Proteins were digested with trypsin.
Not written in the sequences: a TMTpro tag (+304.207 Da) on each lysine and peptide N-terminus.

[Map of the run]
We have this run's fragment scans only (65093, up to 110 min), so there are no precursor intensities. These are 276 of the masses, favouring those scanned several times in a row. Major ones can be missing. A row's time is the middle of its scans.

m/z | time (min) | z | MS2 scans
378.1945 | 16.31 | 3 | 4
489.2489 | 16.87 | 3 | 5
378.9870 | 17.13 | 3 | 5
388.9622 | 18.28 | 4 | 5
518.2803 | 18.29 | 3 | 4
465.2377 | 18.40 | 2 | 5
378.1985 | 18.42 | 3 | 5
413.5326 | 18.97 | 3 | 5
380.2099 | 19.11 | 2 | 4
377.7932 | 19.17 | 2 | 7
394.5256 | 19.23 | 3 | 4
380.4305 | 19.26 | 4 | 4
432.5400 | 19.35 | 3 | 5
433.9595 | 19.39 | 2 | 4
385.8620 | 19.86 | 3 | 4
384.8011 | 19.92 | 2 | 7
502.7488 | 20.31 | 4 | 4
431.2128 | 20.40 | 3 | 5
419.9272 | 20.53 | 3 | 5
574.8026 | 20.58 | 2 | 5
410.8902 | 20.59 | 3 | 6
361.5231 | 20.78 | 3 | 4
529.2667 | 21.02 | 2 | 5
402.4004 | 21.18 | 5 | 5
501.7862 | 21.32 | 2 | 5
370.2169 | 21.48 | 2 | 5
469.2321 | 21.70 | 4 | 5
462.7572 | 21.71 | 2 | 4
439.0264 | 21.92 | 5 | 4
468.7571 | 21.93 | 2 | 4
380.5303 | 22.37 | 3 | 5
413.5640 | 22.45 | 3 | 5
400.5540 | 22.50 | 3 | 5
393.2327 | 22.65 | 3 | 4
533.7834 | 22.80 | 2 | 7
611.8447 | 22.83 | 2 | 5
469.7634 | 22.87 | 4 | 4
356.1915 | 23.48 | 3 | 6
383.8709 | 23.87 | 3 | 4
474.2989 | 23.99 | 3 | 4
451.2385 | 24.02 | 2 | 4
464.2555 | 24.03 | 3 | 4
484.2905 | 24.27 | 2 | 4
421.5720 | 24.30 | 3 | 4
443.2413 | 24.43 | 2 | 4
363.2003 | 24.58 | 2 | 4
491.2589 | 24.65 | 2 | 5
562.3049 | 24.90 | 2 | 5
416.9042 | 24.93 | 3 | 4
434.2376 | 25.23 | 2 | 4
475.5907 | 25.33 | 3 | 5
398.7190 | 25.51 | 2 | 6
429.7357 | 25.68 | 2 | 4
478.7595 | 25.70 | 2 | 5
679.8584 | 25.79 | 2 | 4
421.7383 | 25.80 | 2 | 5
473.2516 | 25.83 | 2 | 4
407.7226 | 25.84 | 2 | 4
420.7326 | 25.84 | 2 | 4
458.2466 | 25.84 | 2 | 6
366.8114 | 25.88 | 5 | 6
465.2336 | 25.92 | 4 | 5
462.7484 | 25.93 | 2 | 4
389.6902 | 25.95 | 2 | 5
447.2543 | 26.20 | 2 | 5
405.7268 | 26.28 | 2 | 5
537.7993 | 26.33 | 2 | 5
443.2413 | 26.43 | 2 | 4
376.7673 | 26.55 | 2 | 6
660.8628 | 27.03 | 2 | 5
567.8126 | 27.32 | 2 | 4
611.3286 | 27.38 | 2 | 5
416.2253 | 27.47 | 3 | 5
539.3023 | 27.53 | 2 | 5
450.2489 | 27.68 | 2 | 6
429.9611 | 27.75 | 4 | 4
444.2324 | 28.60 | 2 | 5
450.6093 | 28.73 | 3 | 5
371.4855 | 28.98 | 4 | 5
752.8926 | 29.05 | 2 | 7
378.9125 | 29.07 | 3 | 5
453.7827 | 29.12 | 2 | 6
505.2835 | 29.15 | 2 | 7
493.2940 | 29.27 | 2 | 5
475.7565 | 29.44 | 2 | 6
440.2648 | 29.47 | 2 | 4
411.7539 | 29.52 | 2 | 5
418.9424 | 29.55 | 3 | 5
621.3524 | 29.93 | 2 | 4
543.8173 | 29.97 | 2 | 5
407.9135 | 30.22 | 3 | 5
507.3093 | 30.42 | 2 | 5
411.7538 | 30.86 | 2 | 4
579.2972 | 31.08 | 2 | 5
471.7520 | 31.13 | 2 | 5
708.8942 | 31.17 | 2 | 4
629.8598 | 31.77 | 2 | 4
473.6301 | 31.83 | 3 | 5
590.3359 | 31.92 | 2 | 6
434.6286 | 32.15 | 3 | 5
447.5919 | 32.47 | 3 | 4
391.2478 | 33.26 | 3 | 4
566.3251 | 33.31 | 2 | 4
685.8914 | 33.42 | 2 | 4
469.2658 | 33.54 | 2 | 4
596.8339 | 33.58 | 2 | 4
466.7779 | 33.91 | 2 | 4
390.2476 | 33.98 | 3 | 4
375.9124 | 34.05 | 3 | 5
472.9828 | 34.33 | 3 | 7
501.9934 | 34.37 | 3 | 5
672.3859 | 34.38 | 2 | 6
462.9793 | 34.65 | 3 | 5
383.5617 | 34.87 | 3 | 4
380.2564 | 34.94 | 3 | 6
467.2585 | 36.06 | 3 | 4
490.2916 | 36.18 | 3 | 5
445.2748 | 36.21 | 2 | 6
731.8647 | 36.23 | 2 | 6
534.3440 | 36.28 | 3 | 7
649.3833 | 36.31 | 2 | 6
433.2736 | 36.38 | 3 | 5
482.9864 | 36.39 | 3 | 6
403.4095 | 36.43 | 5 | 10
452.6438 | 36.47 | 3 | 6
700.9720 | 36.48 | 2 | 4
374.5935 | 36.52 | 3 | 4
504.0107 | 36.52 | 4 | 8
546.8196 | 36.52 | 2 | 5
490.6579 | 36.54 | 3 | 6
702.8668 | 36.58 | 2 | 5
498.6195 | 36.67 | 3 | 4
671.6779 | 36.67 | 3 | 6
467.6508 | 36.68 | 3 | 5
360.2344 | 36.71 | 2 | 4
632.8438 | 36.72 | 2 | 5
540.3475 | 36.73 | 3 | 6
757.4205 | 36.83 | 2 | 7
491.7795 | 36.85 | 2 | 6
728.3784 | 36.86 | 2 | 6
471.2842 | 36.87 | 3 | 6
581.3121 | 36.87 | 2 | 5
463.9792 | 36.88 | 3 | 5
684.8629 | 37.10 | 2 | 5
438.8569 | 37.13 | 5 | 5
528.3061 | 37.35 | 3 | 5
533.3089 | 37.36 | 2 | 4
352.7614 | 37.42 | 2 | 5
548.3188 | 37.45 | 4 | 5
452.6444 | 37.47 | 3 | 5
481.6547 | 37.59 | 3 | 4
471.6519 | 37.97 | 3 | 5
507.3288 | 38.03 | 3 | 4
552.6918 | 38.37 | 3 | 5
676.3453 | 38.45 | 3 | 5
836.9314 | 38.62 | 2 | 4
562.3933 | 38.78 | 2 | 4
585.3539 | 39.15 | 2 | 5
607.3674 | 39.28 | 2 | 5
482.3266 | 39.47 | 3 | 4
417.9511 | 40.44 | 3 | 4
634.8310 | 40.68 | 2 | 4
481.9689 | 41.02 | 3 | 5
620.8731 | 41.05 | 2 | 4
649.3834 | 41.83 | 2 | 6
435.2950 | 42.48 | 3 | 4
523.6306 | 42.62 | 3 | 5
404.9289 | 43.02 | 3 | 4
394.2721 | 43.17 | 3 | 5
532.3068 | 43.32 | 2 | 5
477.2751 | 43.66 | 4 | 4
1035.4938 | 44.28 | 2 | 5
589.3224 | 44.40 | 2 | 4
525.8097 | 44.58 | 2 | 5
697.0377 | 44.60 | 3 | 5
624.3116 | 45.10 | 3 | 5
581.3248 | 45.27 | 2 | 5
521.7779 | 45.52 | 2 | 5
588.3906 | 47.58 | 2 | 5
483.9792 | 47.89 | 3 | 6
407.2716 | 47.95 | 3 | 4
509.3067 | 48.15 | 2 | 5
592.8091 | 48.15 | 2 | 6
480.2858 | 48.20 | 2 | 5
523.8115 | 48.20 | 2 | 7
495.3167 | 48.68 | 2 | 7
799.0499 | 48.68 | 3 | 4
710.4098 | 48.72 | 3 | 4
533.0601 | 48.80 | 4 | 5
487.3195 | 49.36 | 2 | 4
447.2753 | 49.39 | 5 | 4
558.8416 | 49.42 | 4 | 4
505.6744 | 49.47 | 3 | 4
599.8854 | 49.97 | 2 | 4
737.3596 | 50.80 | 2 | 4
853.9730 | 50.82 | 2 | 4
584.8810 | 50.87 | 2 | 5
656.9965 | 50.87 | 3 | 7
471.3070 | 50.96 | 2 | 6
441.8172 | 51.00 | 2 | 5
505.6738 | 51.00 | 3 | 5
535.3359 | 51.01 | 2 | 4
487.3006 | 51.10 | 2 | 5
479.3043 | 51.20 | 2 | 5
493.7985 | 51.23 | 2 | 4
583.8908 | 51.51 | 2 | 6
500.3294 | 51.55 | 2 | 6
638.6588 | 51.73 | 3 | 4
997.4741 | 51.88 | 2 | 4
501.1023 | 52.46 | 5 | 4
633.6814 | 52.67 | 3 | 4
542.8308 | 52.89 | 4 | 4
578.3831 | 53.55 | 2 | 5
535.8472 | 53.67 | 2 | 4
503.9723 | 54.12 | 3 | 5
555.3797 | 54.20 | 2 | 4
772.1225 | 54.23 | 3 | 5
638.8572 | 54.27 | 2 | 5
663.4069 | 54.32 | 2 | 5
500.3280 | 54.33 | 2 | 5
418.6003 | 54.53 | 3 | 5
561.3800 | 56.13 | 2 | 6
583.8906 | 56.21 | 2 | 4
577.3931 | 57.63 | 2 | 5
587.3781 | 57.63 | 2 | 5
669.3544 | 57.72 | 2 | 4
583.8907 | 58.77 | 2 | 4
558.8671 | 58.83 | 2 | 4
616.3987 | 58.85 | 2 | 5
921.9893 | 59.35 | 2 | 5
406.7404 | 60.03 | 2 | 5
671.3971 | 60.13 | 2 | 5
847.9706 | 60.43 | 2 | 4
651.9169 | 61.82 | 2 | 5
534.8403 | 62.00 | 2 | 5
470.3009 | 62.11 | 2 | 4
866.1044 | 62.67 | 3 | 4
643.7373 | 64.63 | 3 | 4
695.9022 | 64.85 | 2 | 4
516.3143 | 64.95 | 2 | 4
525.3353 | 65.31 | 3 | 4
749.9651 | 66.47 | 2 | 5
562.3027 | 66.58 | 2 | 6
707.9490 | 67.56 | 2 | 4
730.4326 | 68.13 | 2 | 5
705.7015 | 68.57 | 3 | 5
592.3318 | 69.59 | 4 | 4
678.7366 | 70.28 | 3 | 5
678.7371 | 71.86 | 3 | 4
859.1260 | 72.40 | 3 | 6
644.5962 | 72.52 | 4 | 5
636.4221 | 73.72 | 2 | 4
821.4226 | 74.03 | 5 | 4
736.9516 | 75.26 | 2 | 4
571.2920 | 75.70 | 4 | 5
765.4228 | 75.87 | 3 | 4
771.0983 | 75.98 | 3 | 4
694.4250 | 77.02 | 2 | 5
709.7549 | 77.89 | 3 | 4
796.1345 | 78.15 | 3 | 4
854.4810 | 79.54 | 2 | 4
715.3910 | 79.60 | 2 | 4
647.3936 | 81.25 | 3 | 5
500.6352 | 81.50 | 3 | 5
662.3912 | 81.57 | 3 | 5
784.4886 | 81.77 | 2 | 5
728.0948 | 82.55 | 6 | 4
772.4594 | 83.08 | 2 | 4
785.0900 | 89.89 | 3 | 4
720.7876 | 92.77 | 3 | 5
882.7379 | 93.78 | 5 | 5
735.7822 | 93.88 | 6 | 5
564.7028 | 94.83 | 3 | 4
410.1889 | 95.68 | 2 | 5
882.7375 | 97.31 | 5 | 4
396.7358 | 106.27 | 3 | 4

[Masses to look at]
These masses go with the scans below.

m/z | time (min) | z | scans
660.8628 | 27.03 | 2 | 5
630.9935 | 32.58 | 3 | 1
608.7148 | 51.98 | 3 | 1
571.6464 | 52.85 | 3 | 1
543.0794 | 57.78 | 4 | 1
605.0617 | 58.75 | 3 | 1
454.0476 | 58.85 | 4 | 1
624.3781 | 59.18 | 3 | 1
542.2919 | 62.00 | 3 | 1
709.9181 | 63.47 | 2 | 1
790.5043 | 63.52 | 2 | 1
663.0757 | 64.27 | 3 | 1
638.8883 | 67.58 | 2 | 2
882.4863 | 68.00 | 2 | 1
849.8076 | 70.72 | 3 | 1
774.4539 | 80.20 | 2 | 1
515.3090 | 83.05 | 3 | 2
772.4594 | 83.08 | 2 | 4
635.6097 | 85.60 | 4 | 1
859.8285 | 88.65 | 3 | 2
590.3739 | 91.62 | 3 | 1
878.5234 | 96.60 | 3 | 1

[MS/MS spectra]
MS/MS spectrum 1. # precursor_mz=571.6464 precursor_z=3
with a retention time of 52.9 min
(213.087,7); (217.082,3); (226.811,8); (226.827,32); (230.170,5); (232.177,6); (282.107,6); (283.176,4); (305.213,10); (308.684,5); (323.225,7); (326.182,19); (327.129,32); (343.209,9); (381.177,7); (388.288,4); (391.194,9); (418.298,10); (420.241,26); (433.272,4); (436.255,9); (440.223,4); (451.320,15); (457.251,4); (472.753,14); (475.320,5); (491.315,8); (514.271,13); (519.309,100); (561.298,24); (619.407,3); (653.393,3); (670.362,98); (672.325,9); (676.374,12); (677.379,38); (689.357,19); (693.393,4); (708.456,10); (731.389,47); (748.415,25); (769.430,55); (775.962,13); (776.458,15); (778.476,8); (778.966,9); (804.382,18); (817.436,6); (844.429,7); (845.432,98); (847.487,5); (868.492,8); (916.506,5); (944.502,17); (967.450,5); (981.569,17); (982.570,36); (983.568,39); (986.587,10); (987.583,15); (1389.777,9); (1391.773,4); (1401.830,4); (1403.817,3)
Interpretation: DVPDNVVVGGNPAR, secure
Fragment assignments: b2+ = 519.309, b5+ = 845.432, y7+ = 670.362, y8+ = 769.430, b4+ = 731.389, internal-PDN = 327.129, b1+ = 420.241, y3-NH3+ = 326.182, b6+ = 944.502, y5+ = 514.271, cleaved tag = 305.213, y3+ = 343.209, a2+ = 491.315, y9+ = 868.492, internal-PD = 213.087, a5+ = 817.436, a6+ = 916.506, y4-NH3+ = 440.223, y4+ = 457.251

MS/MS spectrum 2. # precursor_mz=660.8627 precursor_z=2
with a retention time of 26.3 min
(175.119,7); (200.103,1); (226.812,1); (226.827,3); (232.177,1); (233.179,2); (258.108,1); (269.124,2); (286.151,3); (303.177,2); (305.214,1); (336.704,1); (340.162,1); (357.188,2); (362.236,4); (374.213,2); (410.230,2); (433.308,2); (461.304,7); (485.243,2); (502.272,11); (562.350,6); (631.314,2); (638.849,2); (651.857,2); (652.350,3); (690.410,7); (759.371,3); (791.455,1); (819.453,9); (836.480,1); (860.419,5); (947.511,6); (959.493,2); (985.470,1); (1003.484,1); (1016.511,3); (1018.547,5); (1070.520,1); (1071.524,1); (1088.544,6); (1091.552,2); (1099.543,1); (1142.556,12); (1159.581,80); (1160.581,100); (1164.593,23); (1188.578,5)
Interpretation: GVTQEQAQR, secure
Fragment assignments: y4+ = 502.272, b5+ = 819.453, b2+ = 461.304, y1+ = 175.119, b4+ = 690.410, b6+ = 947.511, b3+ = 562.350, y7+ = 860.419, b7+ = 1018.547, b1+ = 362.236, y2-NH3+ = 286.151, parent-NH3++ = 652.350, y6+ = 759.371, parent-H2O++ = 651.857, y3+ = 374.213, y8+ = 959.493, a2+ = 433.308, y2+ = 303.177, y3-NH3+ = 357.188, y4-NH3+ = 485.243, y5+ = 631.314, a5+ = 791.455, cleaved tag = 305.214

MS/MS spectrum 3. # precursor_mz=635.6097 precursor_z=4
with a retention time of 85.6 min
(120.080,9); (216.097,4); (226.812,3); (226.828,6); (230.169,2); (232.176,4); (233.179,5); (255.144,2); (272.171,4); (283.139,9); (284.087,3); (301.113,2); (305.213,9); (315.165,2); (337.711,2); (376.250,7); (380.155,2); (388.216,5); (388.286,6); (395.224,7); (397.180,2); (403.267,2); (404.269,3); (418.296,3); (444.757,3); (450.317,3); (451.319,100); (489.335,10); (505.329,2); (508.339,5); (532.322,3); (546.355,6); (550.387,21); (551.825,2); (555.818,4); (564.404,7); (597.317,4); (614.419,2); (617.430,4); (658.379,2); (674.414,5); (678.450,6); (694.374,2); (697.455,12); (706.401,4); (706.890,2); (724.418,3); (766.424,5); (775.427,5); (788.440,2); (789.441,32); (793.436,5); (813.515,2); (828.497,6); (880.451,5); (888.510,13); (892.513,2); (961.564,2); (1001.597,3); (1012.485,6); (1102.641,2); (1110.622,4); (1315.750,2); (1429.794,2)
Interpretation: ALGQDVLTNVNPGQMFVK, secure
Fragment assignments: y1+ = 451.319, b5+ = 789.441, y2+ = 550.387, b6+ = 888.510, y3+ = 697.455, b2+ = 489.335, F immonium = 120.080, cleaved tag = 305.213, internal-PGQ = 283.139, b1+ = 376.250, y4+ = 828.497, b3+ = 546.355, b4+ = 674.414, y7++ = 555.818, y7+ = 1110.622, internal-TN = 216.097, b7+ = 1001.597, b11+ = 1429.794, internal-GQD = 301.113, b10+ = 1315.750, internal-TNV = 315.165, internal-NPGQ = 397.180, b8+ = 1102.641

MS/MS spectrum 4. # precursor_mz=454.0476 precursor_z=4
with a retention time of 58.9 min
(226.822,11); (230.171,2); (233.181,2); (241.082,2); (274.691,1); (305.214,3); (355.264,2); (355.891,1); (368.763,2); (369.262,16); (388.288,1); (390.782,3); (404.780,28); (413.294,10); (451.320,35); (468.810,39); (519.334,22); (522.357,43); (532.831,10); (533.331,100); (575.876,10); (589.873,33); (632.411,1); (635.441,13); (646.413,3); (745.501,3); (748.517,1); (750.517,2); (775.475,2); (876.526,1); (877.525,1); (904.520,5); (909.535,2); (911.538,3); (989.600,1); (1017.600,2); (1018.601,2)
Interpretation: KAQELLAK, secure
Fragment assignments: b4++ = 533.331, y2+ = 522.357, b3++ = 468.810, y1+ = 451.320, b5++ = 589.873, b2++ = 404.780, b1++ = 369.262, y3+ = 635.441, b6++ = 646.413, cleaved tag = 305.214

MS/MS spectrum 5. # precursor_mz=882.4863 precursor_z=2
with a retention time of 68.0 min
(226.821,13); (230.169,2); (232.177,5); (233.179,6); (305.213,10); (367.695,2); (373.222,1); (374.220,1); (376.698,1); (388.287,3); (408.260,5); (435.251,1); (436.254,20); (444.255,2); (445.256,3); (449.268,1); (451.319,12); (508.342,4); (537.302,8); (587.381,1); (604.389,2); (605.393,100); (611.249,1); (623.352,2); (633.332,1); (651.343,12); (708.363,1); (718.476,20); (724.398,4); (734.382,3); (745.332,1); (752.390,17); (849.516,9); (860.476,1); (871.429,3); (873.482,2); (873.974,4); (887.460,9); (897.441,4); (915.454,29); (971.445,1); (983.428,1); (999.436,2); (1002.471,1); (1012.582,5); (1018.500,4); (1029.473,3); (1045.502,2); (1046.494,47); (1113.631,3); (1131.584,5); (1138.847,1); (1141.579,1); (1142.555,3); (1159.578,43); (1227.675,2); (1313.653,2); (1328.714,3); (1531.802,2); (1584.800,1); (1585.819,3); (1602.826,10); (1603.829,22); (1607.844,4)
Interpretation: MTNTYMLPGK, secure
Fragment assignments: y3+ = 605.393, b6+ = 1046.494, b7+ = 1159.578, b5+ = 915.454, y4+ = 718.476, b1+ = 436.254, b4+ = 752.390, y1+ = 451.319, b3+ = 651.343, cleaved tag = 305.213, a5+ = 887.460, y5+ = 849.516, b2+ = 537.302, a7+ = 1131.584, y6+ = 1012.582, a1+ = 408.260, b5-H2O+ = 897.441, y2+ = 508.342, a6+ = 1018.500, a4+ = 724.398, parent-NH3++ = 873.974, b7-NH3+ = 1142.555, y7+ = 1113.631, b4-H2O+ = 734.382, y9+ = 1328.714, b6-NH3+ = 1029.473, parent-H2O++ = 873.482, b9+ = 1313.653, y8+ = 1227.675, a3+ = 623.352, y3-H2O+ = 587.381, b3-H2O+ = 633.332

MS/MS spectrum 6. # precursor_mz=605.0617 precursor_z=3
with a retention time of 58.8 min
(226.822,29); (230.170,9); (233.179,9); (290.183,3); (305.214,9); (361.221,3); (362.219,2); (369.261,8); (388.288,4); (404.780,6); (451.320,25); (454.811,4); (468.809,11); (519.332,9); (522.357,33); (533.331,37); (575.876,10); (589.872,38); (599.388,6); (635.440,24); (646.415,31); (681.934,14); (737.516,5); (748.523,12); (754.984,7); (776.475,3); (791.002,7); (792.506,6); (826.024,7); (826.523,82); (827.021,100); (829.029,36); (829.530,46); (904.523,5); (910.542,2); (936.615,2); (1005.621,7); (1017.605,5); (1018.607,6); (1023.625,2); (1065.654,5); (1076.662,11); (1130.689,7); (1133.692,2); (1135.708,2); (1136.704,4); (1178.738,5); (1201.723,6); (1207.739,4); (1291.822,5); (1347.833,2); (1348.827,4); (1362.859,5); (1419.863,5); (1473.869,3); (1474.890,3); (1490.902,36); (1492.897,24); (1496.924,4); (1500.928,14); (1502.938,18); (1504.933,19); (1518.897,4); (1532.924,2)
Same neutral mass as scan 4, in a different charge state and at about the same time. Shared peaks include that scan's b2++, b3++, b4++, b5++, b6++, y1+, y2+ and y3+.
Interpretation: KAQELLAK, secure
Fragment assignments: b5++ = 589.872, b4++ = 533.331, y2+ = 522.357, b6++ = 646.415, y1+ = 451.320, y3+ = 635.440, b7++ = 681.934, y4+ = 748.523, b3++ = 468.809, y7+ = 1076.662, cleaved tag = 305.214, b1++ = 369.261, y6+ = 1005.621, parent-NH3+++ = 599.388, b2++ = 404.780, b5+ = 1178.738, b4+ = 1065.654, b1+ = 737.516, b6+ = 1291.822, b7+ = 1362.859, b3+ = 936.615

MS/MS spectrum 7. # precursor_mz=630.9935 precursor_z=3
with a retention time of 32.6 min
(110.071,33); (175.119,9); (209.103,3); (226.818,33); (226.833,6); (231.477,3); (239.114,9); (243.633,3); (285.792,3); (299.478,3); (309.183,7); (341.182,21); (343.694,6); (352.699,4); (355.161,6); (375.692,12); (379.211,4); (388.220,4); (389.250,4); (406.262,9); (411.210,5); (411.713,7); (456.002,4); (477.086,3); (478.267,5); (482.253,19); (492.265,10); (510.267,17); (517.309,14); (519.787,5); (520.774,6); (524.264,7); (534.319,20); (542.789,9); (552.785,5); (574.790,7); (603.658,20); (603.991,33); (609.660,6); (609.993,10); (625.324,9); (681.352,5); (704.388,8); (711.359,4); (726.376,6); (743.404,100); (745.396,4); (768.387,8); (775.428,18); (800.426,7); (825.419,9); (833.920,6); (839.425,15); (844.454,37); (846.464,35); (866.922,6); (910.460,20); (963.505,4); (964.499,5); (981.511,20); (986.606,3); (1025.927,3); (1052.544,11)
Interpretation: TQM[Oxidation]SAAHTPEQITR, secure
Fragment assignments: y6+ = 743.404, y7+ = 844.454, b6-CH4SO+ = 846.464, H immonium = 110.071, y8+ = 981.511, b2+ = 534.319, b6+ = 910.460, y8-H2O++ = 482.253, b5-CH4SO+ = 775.428, b5+ = 839.425, y4+ = 517.309, y9+ = 1052.544, parent-CH4SO+++ iso1 = 609.993, b1+ = 406.262, parent-NH3+++ = 625.324, internal-HT = 239.114, y1+ = 175.119, b4-CH4SO+ = 704.388, b4+ = 768.387, b8++ = 574.790, b7++ = 524.264, y6-NH3+ = 726.376, parent-CH4SO+++ = 609.660, internal-PEQ = 355.161, b3+ = 681.352, y8-H2O+ = 963.505, y3+ = 389.250, internal-AH = 209.103

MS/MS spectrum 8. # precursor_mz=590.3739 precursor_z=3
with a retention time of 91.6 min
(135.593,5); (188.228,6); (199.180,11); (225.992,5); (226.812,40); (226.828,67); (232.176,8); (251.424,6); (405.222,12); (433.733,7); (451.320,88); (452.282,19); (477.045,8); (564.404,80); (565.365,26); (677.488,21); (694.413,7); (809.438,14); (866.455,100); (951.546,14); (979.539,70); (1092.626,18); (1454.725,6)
Interpretation: FIEDGLLLIK, secure
Fragment assignments: b5+ = 866.455, y1+ = 451.320, y2+ = 564.404, b6+ = 979.539, b2+ = 565.365, y3+ = 677.488, b1+ = 452.282, b7+ = 1092.626, a6+ = 951.546, b4+ = 809.438, b3+ = 694.413

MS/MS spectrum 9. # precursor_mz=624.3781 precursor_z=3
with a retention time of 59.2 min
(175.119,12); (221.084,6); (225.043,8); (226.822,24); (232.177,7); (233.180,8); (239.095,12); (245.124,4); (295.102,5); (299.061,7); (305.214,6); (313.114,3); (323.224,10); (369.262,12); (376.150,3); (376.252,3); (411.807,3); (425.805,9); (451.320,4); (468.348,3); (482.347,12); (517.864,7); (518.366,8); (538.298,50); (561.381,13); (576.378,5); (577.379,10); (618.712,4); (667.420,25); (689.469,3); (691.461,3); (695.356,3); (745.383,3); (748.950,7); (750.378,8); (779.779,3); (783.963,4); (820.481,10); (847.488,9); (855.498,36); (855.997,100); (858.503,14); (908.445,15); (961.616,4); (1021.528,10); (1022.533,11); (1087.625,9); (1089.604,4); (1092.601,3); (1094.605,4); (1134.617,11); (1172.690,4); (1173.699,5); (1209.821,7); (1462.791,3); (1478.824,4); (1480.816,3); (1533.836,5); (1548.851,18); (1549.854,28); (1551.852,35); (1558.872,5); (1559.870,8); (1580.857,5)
Interpretation: KIIASPDYISR, secure
Fragment assignments: y4+ = 538.298, b7++ = 667.420, y8+ = 908.445, b5++ = 561.381, y1+ = 175.119, b1++ = 369.262, b3++ = 482.347, y10+ = 1134.617, y9+ iso1 = 1022.533, y9+ = 1021.528, b2++ = 425.805, y6+ = 750.378, b4++ iso1 = 518.366, b8++ = 748.950, b4++ = 517.864, cleaved tag = 305.214, y2-NH3+ = 245.124, internal-PDY = 376.150

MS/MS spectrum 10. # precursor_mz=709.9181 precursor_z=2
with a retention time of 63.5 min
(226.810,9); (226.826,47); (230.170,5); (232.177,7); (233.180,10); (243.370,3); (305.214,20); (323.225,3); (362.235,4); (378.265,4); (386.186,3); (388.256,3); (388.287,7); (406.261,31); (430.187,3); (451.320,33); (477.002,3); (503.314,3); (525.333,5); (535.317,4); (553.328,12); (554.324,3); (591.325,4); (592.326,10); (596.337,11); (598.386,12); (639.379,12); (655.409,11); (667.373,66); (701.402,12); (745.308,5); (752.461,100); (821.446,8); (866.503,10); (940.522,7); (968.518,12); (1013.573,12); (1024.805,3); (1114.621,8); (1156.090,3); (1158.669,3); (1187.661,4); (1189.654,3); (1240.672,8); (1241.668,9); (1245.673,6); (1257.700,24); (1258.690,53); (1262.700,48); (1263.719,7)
Interpretation: TFNPGFK, secure
Fragment assignments: y4+ = 752.461, b3+ = 667.373, y1+ = 451.320, b1+ = 406.261, cleaved tag = 305.214, parent-NH3++ = 701.402, y6+ = 1013.573, b6+ = 968.518, y2+ = 598.386, a3+ = 639.379, b2+ = 553.328, y3+ = 655.409, y5+ = 866.503, b5+ = 821.446, a6+ = 940.522, a2+ = 525.333, a1+ = 378.265, b2-H2O+ = 535.317

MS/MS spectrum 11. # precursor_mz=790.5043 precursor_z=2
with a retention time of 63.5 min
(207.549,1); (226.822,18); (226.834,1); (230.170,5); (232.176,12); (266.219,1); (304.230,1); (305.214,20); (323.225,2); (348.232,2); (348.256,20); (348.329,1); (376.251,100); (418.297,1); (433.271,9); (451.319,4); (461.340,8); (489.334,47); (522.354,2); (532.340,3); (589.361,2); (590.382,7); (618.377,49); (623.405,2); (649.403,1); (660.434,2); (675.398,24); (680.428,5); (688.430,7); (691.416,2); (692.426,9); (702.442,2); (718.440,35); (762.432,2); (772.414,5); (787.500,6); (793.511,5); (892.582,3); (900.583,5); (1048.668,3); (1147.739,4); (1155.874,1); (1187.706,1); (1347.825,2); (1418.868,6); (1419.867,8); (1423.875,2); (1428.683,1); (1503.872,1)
Interpretation: QVGVVLGTAK, probable
Fragment assignments: cleaved tag = 305.214, b1+ = 433.271, b4+ = 688.430, b5+ = 787.500, b6+ = 900.583, y5+ = 793.511, y4+ = 680.428, y1+ = 451.319, y9+ = 1147.739, b2+ = 532.340, y8+ = 1048.668, y6+ = 892.582, b3+ = 589.361, y2+ = 522.354, y3+ = 623.405, a4+ = 660.434

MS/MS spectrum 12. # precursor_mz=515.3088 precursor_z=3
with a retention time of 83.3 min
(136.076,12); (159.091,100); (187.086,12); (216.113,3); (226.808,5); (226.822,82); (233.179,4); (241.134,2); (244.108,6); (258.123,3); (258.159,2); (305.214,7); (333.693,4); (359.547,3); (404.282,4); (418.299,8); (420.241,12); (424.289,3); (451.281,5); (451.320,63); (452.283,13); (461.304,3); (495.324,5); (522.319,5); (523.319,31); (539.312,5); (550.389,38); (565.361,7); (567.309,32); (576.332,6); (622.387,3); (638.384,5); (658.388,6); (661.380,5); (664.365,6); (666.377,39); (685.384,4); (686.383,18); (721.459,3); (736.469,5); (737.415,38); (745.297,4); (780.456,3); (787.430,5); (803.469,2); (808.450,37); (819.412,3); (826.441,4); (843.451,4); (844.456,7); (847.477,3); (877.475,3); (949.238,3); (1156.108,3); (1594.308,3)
Interpretation: DFVAAWVK, secure
Fragment assignments: W immonium = 159.091, y1+ = 451.320, b3+ = 666.377, b4+ = 737.415, y2+ = 550.389, b5+ = 808.450, b2+ = 567.309, b1+ = 420.241, cleaved tag = 305.214, a3+ = 638.384, y3+ = 736.469, a2+ = 539.312, a5+ = 780.456, internal-AW = 258.123

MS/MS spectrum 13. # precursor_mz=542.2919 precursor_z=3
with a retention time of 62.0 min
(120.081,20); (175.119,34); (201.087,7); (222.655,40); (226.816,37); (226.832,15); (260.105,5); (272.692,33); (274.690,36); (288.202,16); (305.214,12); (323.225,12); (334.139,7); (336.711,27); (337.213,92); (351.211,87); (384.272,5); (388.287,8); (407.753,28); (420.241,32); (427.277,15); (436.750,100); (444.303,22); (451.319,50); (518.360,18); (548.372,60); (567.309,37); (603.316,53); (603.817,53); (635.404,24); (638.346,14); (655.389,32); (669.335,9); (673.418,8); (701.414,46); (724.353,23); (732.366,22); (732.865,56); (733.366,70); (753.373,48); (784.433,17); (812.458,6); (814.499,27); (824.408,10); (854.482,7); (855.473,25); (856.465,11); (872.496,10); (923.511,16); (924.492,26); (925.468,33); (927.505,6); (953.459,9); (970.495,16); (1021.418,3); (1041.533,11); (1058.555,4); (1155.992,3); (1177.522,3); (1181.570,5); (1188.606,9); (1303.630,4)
Interpretation: DFADAELDRIR, secure
Fragment assignments: y7++ = 436.750, y10++ iso1 = 603.817, y10++ = 603.316, b4+ = 753.373, y3++ = 222.655, b2+ = 567.309, y1+ = 175.119, y5-NH3+ = 655.389, b1+ = 420.241, y5++ = 336.711, y7-NH3+ = 855.473, y3+ = 444.303, F immonium = 120.081, y6-NH3+ = 784.433, y2+ = 288.202, y8-NH3+ = 970.495, y3-NH3+ = 427.277, b3+ = 638.346, cleaved tag = 305.214, y9-NH3+ = 1041.533, b5+ = 824.408, y7+ = 872.496, b9++ = 669.335, b6+ = 953.459, y10-NH3+ = 1188.606, internal-FAD = 334.139, y7-H2O+ = 854.482, b8+ = 1181.570, y9+ = 1058.555

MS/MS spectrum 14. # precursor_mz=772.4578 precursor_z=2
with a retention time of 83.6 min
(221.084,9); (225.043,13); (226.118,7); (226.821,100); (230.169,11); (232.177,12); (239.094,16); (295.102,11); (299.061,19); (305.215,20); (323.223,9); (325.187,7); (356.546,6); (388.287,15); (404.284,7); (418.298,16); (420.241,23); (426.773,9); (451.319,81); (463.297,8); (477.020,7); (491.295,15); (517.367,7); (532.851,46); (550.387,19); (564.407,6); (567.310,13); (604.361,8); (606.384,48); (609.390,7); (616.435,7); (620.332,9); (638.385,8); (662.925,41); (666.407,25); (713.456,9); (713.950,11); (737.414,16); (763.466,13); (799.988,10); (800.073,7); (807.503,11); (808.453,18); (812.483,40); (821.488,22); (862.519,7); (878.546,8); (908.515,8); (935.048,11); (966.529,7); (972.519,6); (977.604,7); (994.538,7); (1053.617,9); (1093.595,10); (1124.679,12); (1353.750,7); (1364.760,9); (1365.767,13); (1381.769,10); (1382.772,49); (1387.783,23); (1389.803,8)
The same neutral mass as scan 12, at another charge and at about the same time. Shared peaks include that scan's b1+, b2+, b4+, b5+, y1+ and y2+.
Interpretation: DFVAAWVK, secure
Fragment assignments: y1+ = 451.319, b1+ = 420.241, cleaved tag = 305.215, y2+ = 550.387, b5+ = 808.453, b4+ = 737.414, b2+ = 567.310, y7+ = 1124.679, y4+ = 807.503, b7+ = 1093.595, a3+ = 638.385, y5+ = 878.546, y6+ = 977.604, b6+ = 994.538

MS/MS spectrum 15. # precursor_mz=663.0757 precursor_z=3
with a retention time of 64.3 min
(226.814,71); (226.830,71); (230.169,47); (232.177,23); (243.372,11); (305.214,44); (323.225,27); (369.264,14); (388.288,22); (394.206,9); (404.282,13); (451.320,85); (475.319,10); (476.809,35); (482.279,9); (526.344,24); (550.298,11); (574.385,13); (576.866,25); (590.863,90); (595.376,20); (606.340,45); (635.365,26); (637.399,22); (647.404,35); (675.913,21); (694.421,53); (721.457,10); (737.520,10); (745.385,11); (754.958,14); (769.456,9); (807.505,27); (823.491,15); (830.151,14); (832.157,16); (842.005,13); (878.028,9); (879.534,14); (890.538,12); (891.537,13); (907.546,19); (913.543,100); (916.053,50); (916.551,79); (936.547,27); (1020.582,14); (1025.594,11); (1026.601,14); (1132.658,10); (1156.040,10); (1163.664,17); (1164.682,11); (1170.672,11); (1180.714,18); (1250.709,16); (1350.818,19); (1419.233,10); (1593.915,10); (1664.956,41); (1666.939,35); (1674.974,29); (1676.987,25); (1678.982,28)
Interpretation: KAGSVELGWK, secure
Fragment assignments: b6++ = 590.863, y1+ = 451.320, y3+ = 694.421, cleaved tag = 305.214, b4++ = 476.809, b7++ = 647.404, y4+ = 807.505, y5+ = 936.547, b5++ = 526.344, y2+ = 637.399, b8++ = 675.913, b8+ = 1350.818, b6+ = 1180.714, y9+ = 1250.709, b1++ = 369.264, b1+ = 737.520

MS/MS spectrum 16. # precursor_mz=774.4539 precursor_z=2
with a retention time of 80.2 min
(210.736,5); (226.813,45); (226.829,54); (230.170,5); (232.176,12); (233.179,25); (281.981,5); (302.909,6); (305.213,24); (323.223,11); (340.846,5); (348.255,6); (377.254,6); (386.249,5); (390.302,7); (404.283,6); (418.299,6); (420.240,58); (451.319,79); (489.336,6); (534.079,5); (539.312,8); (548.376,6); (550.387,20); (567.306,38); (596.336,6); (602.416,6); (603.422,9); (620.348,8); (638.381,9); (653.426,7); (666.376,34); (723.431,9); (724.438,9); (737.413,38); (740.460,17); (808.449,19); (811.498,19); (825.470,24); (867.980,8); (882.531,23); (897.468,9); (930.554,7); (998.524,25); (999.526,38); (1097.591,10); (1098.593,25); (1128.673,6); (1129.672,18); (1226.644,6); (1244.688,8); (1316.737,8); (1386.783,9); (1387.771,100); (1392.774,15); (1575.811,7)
Compared with scan 12, this peptide measures about 3.99 Da heavier. Recurring here: scan 12's b1+, b2+, b3+, b4+, b5+, y1+ and y2+. Moved by the same mass: that scan's y3+ to 740.460.
Interpretation: DFVAAW[Trp->Kynurenin]VK, probable
Fragment assignments: y1+ = 451.319, b1+ = 420.240, b4+ = 737.413, b2+ = 567.306, b3+ = 666.376, b6+ = 998.524, cleaved tag = 305.213, y5+ = 882.531, y2+ = 550.387, b5+ = 808.449, y4+ = 811.498, y3+ = 740.460, b7+ = 1097.591, a3+ = 638.381, y3-NH3+ = 723.431, a2+ = 539.312, y7+ = 1128.673

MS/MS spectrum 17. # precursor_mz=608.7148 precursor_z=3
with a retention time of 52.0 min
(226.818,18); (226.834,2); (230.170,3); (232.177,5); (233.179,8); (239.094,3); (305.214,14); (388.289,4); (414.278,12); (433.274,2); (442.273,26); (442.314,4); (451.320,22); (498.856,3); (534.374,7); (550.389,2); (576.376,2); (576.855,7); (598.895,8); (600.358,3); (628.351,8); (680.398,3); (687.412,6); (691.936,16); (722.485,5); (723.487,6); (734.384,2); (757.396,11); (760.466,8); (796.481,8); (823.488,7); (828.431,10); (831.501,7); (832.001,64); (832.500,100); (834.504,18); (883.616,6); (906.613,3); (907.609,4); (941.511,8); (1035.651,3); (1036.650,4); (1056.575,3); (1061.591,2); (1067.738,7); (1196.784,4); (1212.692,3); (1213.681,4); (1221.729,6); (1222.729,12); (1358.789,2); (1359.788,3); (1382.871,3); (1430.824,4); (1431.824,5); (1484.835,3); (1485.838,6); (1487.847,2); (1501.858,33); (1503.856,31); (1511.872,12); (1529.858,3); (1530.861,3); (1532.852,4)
Interpretation: HWEAIKK, secure
Fragment assignments: b1+ = 442.273, y1+ = 451.320, y6++ = 691.936, cleaved tag = 305.214, a1+ = 414.278, b3+ = 757.396, b4+ = 828.431, b2+ = 628.351, b5+ = 941.511, y5++ = 598.895, y4++ = 534.374, y4+ = 1067.738, b6++ = 687.412, y2+ = 883.616, y5+ = 1196.784, y2++ = 442.314, y3++ = 498.856, y6+ = 1382.871, a2+ = 600.358

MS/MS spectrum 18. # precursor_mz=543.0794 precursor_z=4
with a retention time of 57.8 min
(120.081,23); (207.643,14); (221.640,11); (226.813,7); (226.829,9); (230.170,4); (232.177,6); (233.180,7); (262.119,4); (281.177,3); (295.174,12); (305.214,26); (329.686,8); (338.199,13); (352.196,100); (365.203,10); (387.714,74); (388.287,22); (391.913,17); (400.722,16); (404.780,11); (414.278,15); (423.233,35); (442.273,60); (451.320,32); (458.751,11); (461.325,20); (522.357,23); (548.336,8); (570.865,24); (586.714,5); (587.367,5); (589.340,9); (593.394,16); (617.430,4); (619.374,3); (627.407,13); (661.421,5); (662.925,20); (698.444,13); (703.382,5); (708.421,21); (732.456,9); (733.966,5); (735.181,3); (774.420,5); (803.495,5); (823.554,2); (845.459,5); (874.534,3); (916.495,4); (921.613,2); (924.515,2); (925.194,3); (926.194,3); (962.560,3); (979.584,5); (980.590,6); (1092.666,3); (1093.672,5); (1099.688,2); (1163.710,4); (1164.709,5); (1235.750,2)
Interpretation: HFNAAALKDAAK, secure
Fragment assignments: b3++ = 352.196, b4++ = 387.714, b1+ = 442.273, b5++ = 423.233, y1+ = 451.320, cleaved tag = 305.214, y5++ = 570.865, y2+ = 522.357, F immonium = 120.081, y4+ = 708.421, y7++ = 662.925, y3+ = 593.394, a1+ = 414.278, y6++ = 627.407, y8++ = 698.444, b2++ = 295.174, b6++ = 458.751, b1++ = 221.640, internal-ALKD = 732.456, b2+ = 589.340, internal-KD = 548.336, y9++ = 733.966, b3+ = 703.382, b4+ = 774.420, internal-LKD = 661.421, b5+ = 845.459, b6+ = 916.495, internal-ALK = 617.430, internal-FN = 262.119, internal-KDA = 619.374

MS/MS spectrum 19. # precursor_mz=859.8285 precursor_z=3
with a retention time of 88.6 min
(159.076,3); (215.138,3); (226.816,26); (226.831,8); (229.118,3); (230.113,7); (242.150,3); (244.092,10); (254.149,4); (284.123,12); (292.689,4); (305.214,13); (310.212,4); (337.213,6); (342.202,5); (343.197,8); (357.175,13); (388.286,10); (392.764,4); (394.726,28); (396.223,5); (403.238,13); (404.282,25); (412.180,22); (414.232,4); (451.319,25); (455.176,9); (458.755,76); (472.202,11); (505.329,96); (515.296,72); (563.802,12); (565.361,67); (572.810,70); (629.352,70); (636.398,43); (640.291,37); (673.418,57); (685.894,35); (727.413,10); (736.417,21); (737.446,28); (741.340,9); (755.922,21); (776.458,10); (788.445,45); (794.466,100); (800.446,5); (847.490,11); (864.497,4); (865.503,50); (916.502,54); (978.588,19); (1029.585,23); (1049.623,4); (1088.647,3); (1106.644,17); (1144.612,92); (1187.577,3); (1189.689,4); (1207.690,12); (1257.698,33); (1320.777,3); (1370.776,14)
Interpretation: VTPADQIDIITGALAGTANK, secure
Fragment assignments: y5+ = 794.466, b2+ = 505.329, b8+ = 1144.612, y2+ = 565.361, b4+ = 673.418, b6+ = 916.502, y6+ = 865.503, b5+ = 788.445, y3+ = 636.398, internal-PADQID = 640.291, b9+ = 1257.698, y4+ = 737.446, y1+ = 451.319, b1+ = 404.282, b7+ = 1029.585, internal-PADQ = 412.180, y7+ = 978.588, y9+ = 1106.644, b10+ = 1370.776, cleaved tag = 305.214, internal-DQI = 357.175, y10+ = 1207.690, internal-PAD = 284.123, internal-DQID = 472.202, y6-H2O+ = 847.490, internal-DQ = 244.092, y5-H2O+ = 776.458, internal-ITGA = 343.197, internal-TGA = 230.113, internal-IDI = 342.202, y10-H2O+ = 1189.689, y8+ = 1049.623, internal-ID = 229.118, internal-QI = 242.150, y11+ = 1320.777, internal-IT = 215.138, internal-TG = 159.076

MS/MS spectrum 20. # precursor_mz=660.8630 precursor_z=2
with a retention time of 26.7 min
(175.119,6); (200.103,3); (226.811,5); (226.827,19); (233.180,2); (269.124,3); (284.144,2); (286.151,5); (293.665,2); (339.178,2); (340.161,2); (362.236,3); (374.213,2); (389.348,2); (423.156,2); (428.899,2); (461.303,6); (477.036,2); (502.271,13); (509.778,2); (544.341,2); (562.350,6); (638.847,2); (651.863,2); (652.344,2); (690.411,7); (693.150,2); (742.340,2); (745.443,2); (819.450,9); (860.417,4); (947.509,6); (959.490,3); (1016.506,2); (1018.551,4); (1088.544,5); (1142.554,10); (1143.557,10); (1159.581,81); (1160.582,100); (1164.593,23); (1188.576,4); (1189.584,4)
Same precursor as scan 2 and at about the same time. The peaks in common include that scan's b5+, b6+, b7+, y1+, y3+, y4+, y7+ and y8+.
Interpretation: GVTQEQAQR, secure
Fragment assignments: y4+ = 502.271, b5+ = 819.450, b4+ = 690.411, b2+ = 461.303, b6+ = 947.509, y1+ = 175.119, b3+ = 562.350, y2-NH3+ = 286.151, y7+ = 860.417, b7+ = 1018.551, y8+ = 959.490, b1+ = 362.236, parent-H2O++ = 651.863, b3-H2O+ = 544.341, y3+ = 374.213, y6-NH3+ = 742.340, parent-NH3++ = 652.344

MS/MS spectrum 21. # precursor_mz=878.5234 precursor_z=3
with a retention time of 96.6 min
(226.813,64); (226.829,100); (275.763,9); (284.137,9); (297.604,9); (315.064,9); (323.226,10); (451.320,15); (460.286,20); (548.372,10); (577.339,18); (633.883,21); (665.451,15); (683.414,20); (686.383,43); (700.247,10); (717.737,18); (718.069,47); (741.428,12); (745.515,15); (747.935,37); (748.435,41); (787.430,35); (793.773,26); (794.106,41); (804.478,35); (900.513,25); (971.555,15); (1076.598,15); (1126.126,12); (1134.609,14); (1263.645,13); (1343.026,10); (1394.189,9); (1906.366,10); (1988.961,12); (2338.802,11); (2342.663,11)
Interpretation: KEASELVELVFDTLK, probable
Fragment assignments: b8++ iso1 = 748.435, b8++ = 747.935, b9++ = 804.478, b6++ = 633.883, b7++ = 683.414, b5++ = 577.339, y1+ = 451.320, y3+ = 665.451

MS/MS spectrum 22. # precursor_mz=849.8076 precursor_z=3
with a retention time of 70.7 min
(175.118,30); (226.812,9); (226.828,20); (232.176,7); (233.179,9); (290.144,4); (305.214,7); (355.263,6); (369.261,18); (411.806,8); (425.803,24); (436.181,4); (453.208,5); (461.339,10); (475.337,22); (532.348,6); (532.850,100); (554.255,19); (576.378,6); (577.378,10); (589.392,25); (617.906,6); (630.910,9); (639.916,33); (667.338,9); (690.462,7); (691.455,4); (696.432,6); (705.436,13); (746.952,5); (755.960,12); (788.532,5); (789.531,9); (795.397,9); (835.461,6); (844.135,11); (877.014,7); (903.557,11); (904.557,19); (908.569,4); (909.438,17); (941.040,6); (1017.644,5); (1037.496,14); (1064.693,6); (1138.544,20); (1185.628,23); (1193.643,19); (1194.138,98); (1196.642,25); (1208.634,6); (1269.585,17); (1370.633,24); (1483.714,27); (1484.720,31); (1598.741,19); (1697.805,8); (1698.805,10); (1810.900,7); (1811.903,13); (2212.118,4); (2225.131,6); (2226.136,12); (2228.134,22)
Interpretation: KLVDITMTQNQITYDR, secure
Fragment assignments: b4++ = 532.850, b6++ = 639.916, y12+ iso1 = 1484.720, y1+ = 175.118, y12+ = 1483.714, b5++ = 589.392, b2++ = 425.803, y11+ = 1370.633, b3++ = 475.337, y9+ = 1138.544, y4+ = 554.255, y13+ = 1598.741, b1++ = 369.261, y7+ = 909.438, y10+ = 1269.585, y8+ = 1037.496, b7++ = 705.436, y15+ iso1 = 1811.903, b8++ = 755.960, parent-NH3+++ = 844.135, y14+ iso1 = 1698.805, b6-H2O++ = 630.910, y5+ = 667.338, y6+ = 795.397, y14+ = 1697.805, y15+ = 1810.900, b10++ = 877.014, cleaved tag = 305.214, b4+ = 1064.693, b7-H2O++ = 696.432, b11++ = 941.040, y3+ = 453.208, b8-H2O++ = 746.952, y2+ = 290.144, y3-NH3+ = 436.181

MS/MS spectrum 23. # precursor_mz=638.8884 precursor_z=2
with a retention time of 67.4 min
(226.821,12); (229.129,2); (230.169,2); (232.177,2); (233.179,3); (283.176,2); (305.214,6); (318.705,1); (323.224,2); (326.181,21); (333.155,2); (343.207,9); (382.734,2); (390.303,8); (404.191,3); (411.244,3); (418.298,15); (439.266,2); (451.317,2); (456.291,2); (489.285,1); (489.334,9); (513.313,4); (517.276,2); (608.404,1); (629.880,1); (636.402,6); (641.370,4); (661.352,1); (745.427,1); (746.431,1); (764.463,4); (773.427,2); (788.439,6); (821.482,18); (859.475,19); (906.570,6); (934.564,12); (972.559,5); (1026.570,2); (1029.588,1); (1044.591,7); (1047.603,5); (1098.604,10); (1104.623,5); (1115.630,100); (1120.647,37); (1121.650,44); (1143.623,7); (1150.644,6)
Interpretation: IAFQGLPAR, secure
Fragment assignments: y3-NH3+ = 326.181, y8+ = 859.475, b5+ = 821.482, b1+ = 418.298, b6+ = 934.564, y3+ = 343.207, b2+ = 489.334, a1+ = 390.303, y7+ = 788.439, cleaved tag = 305.214, b3+ = 636.402, a6+ = 906.570, y5+ = 513.313, b4+ = 764.463, y6+ = 641.370, internal-AFQG = 404.191, y2-NH3+ = 229.129, y4+ = 456.291, y4-NH3+ = 439.266, internal-FQG = 333.155, parent-H2O++ = 629.880, a3+ = 608.404

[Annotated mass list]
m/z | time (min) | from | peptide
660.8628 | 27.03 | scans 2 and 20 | GVTQEQAQR
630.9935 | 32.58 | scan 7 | TQM[Oxidation]SAAHTPEQITR
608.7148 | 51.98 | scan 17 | HWEAIKK
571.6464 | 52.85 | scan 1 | DVPDNVVVGGNPAR
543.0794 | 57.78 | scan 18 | HFNAAALKDAAK
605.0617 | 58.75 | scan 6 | KAQELLAK
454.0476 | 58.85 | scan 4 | KAQELLAK
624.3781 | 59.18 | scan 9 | KIIASPDYISR
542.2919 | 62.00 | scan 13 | DFADAELDRIR
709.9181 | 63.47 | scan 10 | TFNPGFK
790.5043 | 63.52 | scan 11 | QVGVVLGTAK
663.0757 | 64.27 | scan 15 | KAGSVELGWK
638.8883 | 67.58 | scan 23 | IAFQGLPAR
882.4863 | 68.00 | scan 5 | MTNTYMLPGK
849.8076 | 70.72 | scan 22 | KLVDITMTQNQITYDR
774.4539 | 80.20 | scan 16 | DFVAAW[Trp->Kynurenin]VK
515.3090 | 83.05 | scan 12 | DFVAAWVK
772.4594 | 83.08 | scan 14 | DFVAAWVK
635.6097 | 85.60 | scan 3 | ALGQDVLTNVNPGQMFVK
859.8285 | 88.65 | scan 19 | VTPADQIDIITGALAGTANK
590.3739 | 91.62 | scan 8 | FIEDGLLLIK
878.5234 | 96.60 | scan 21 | KEASELVELVFDTLK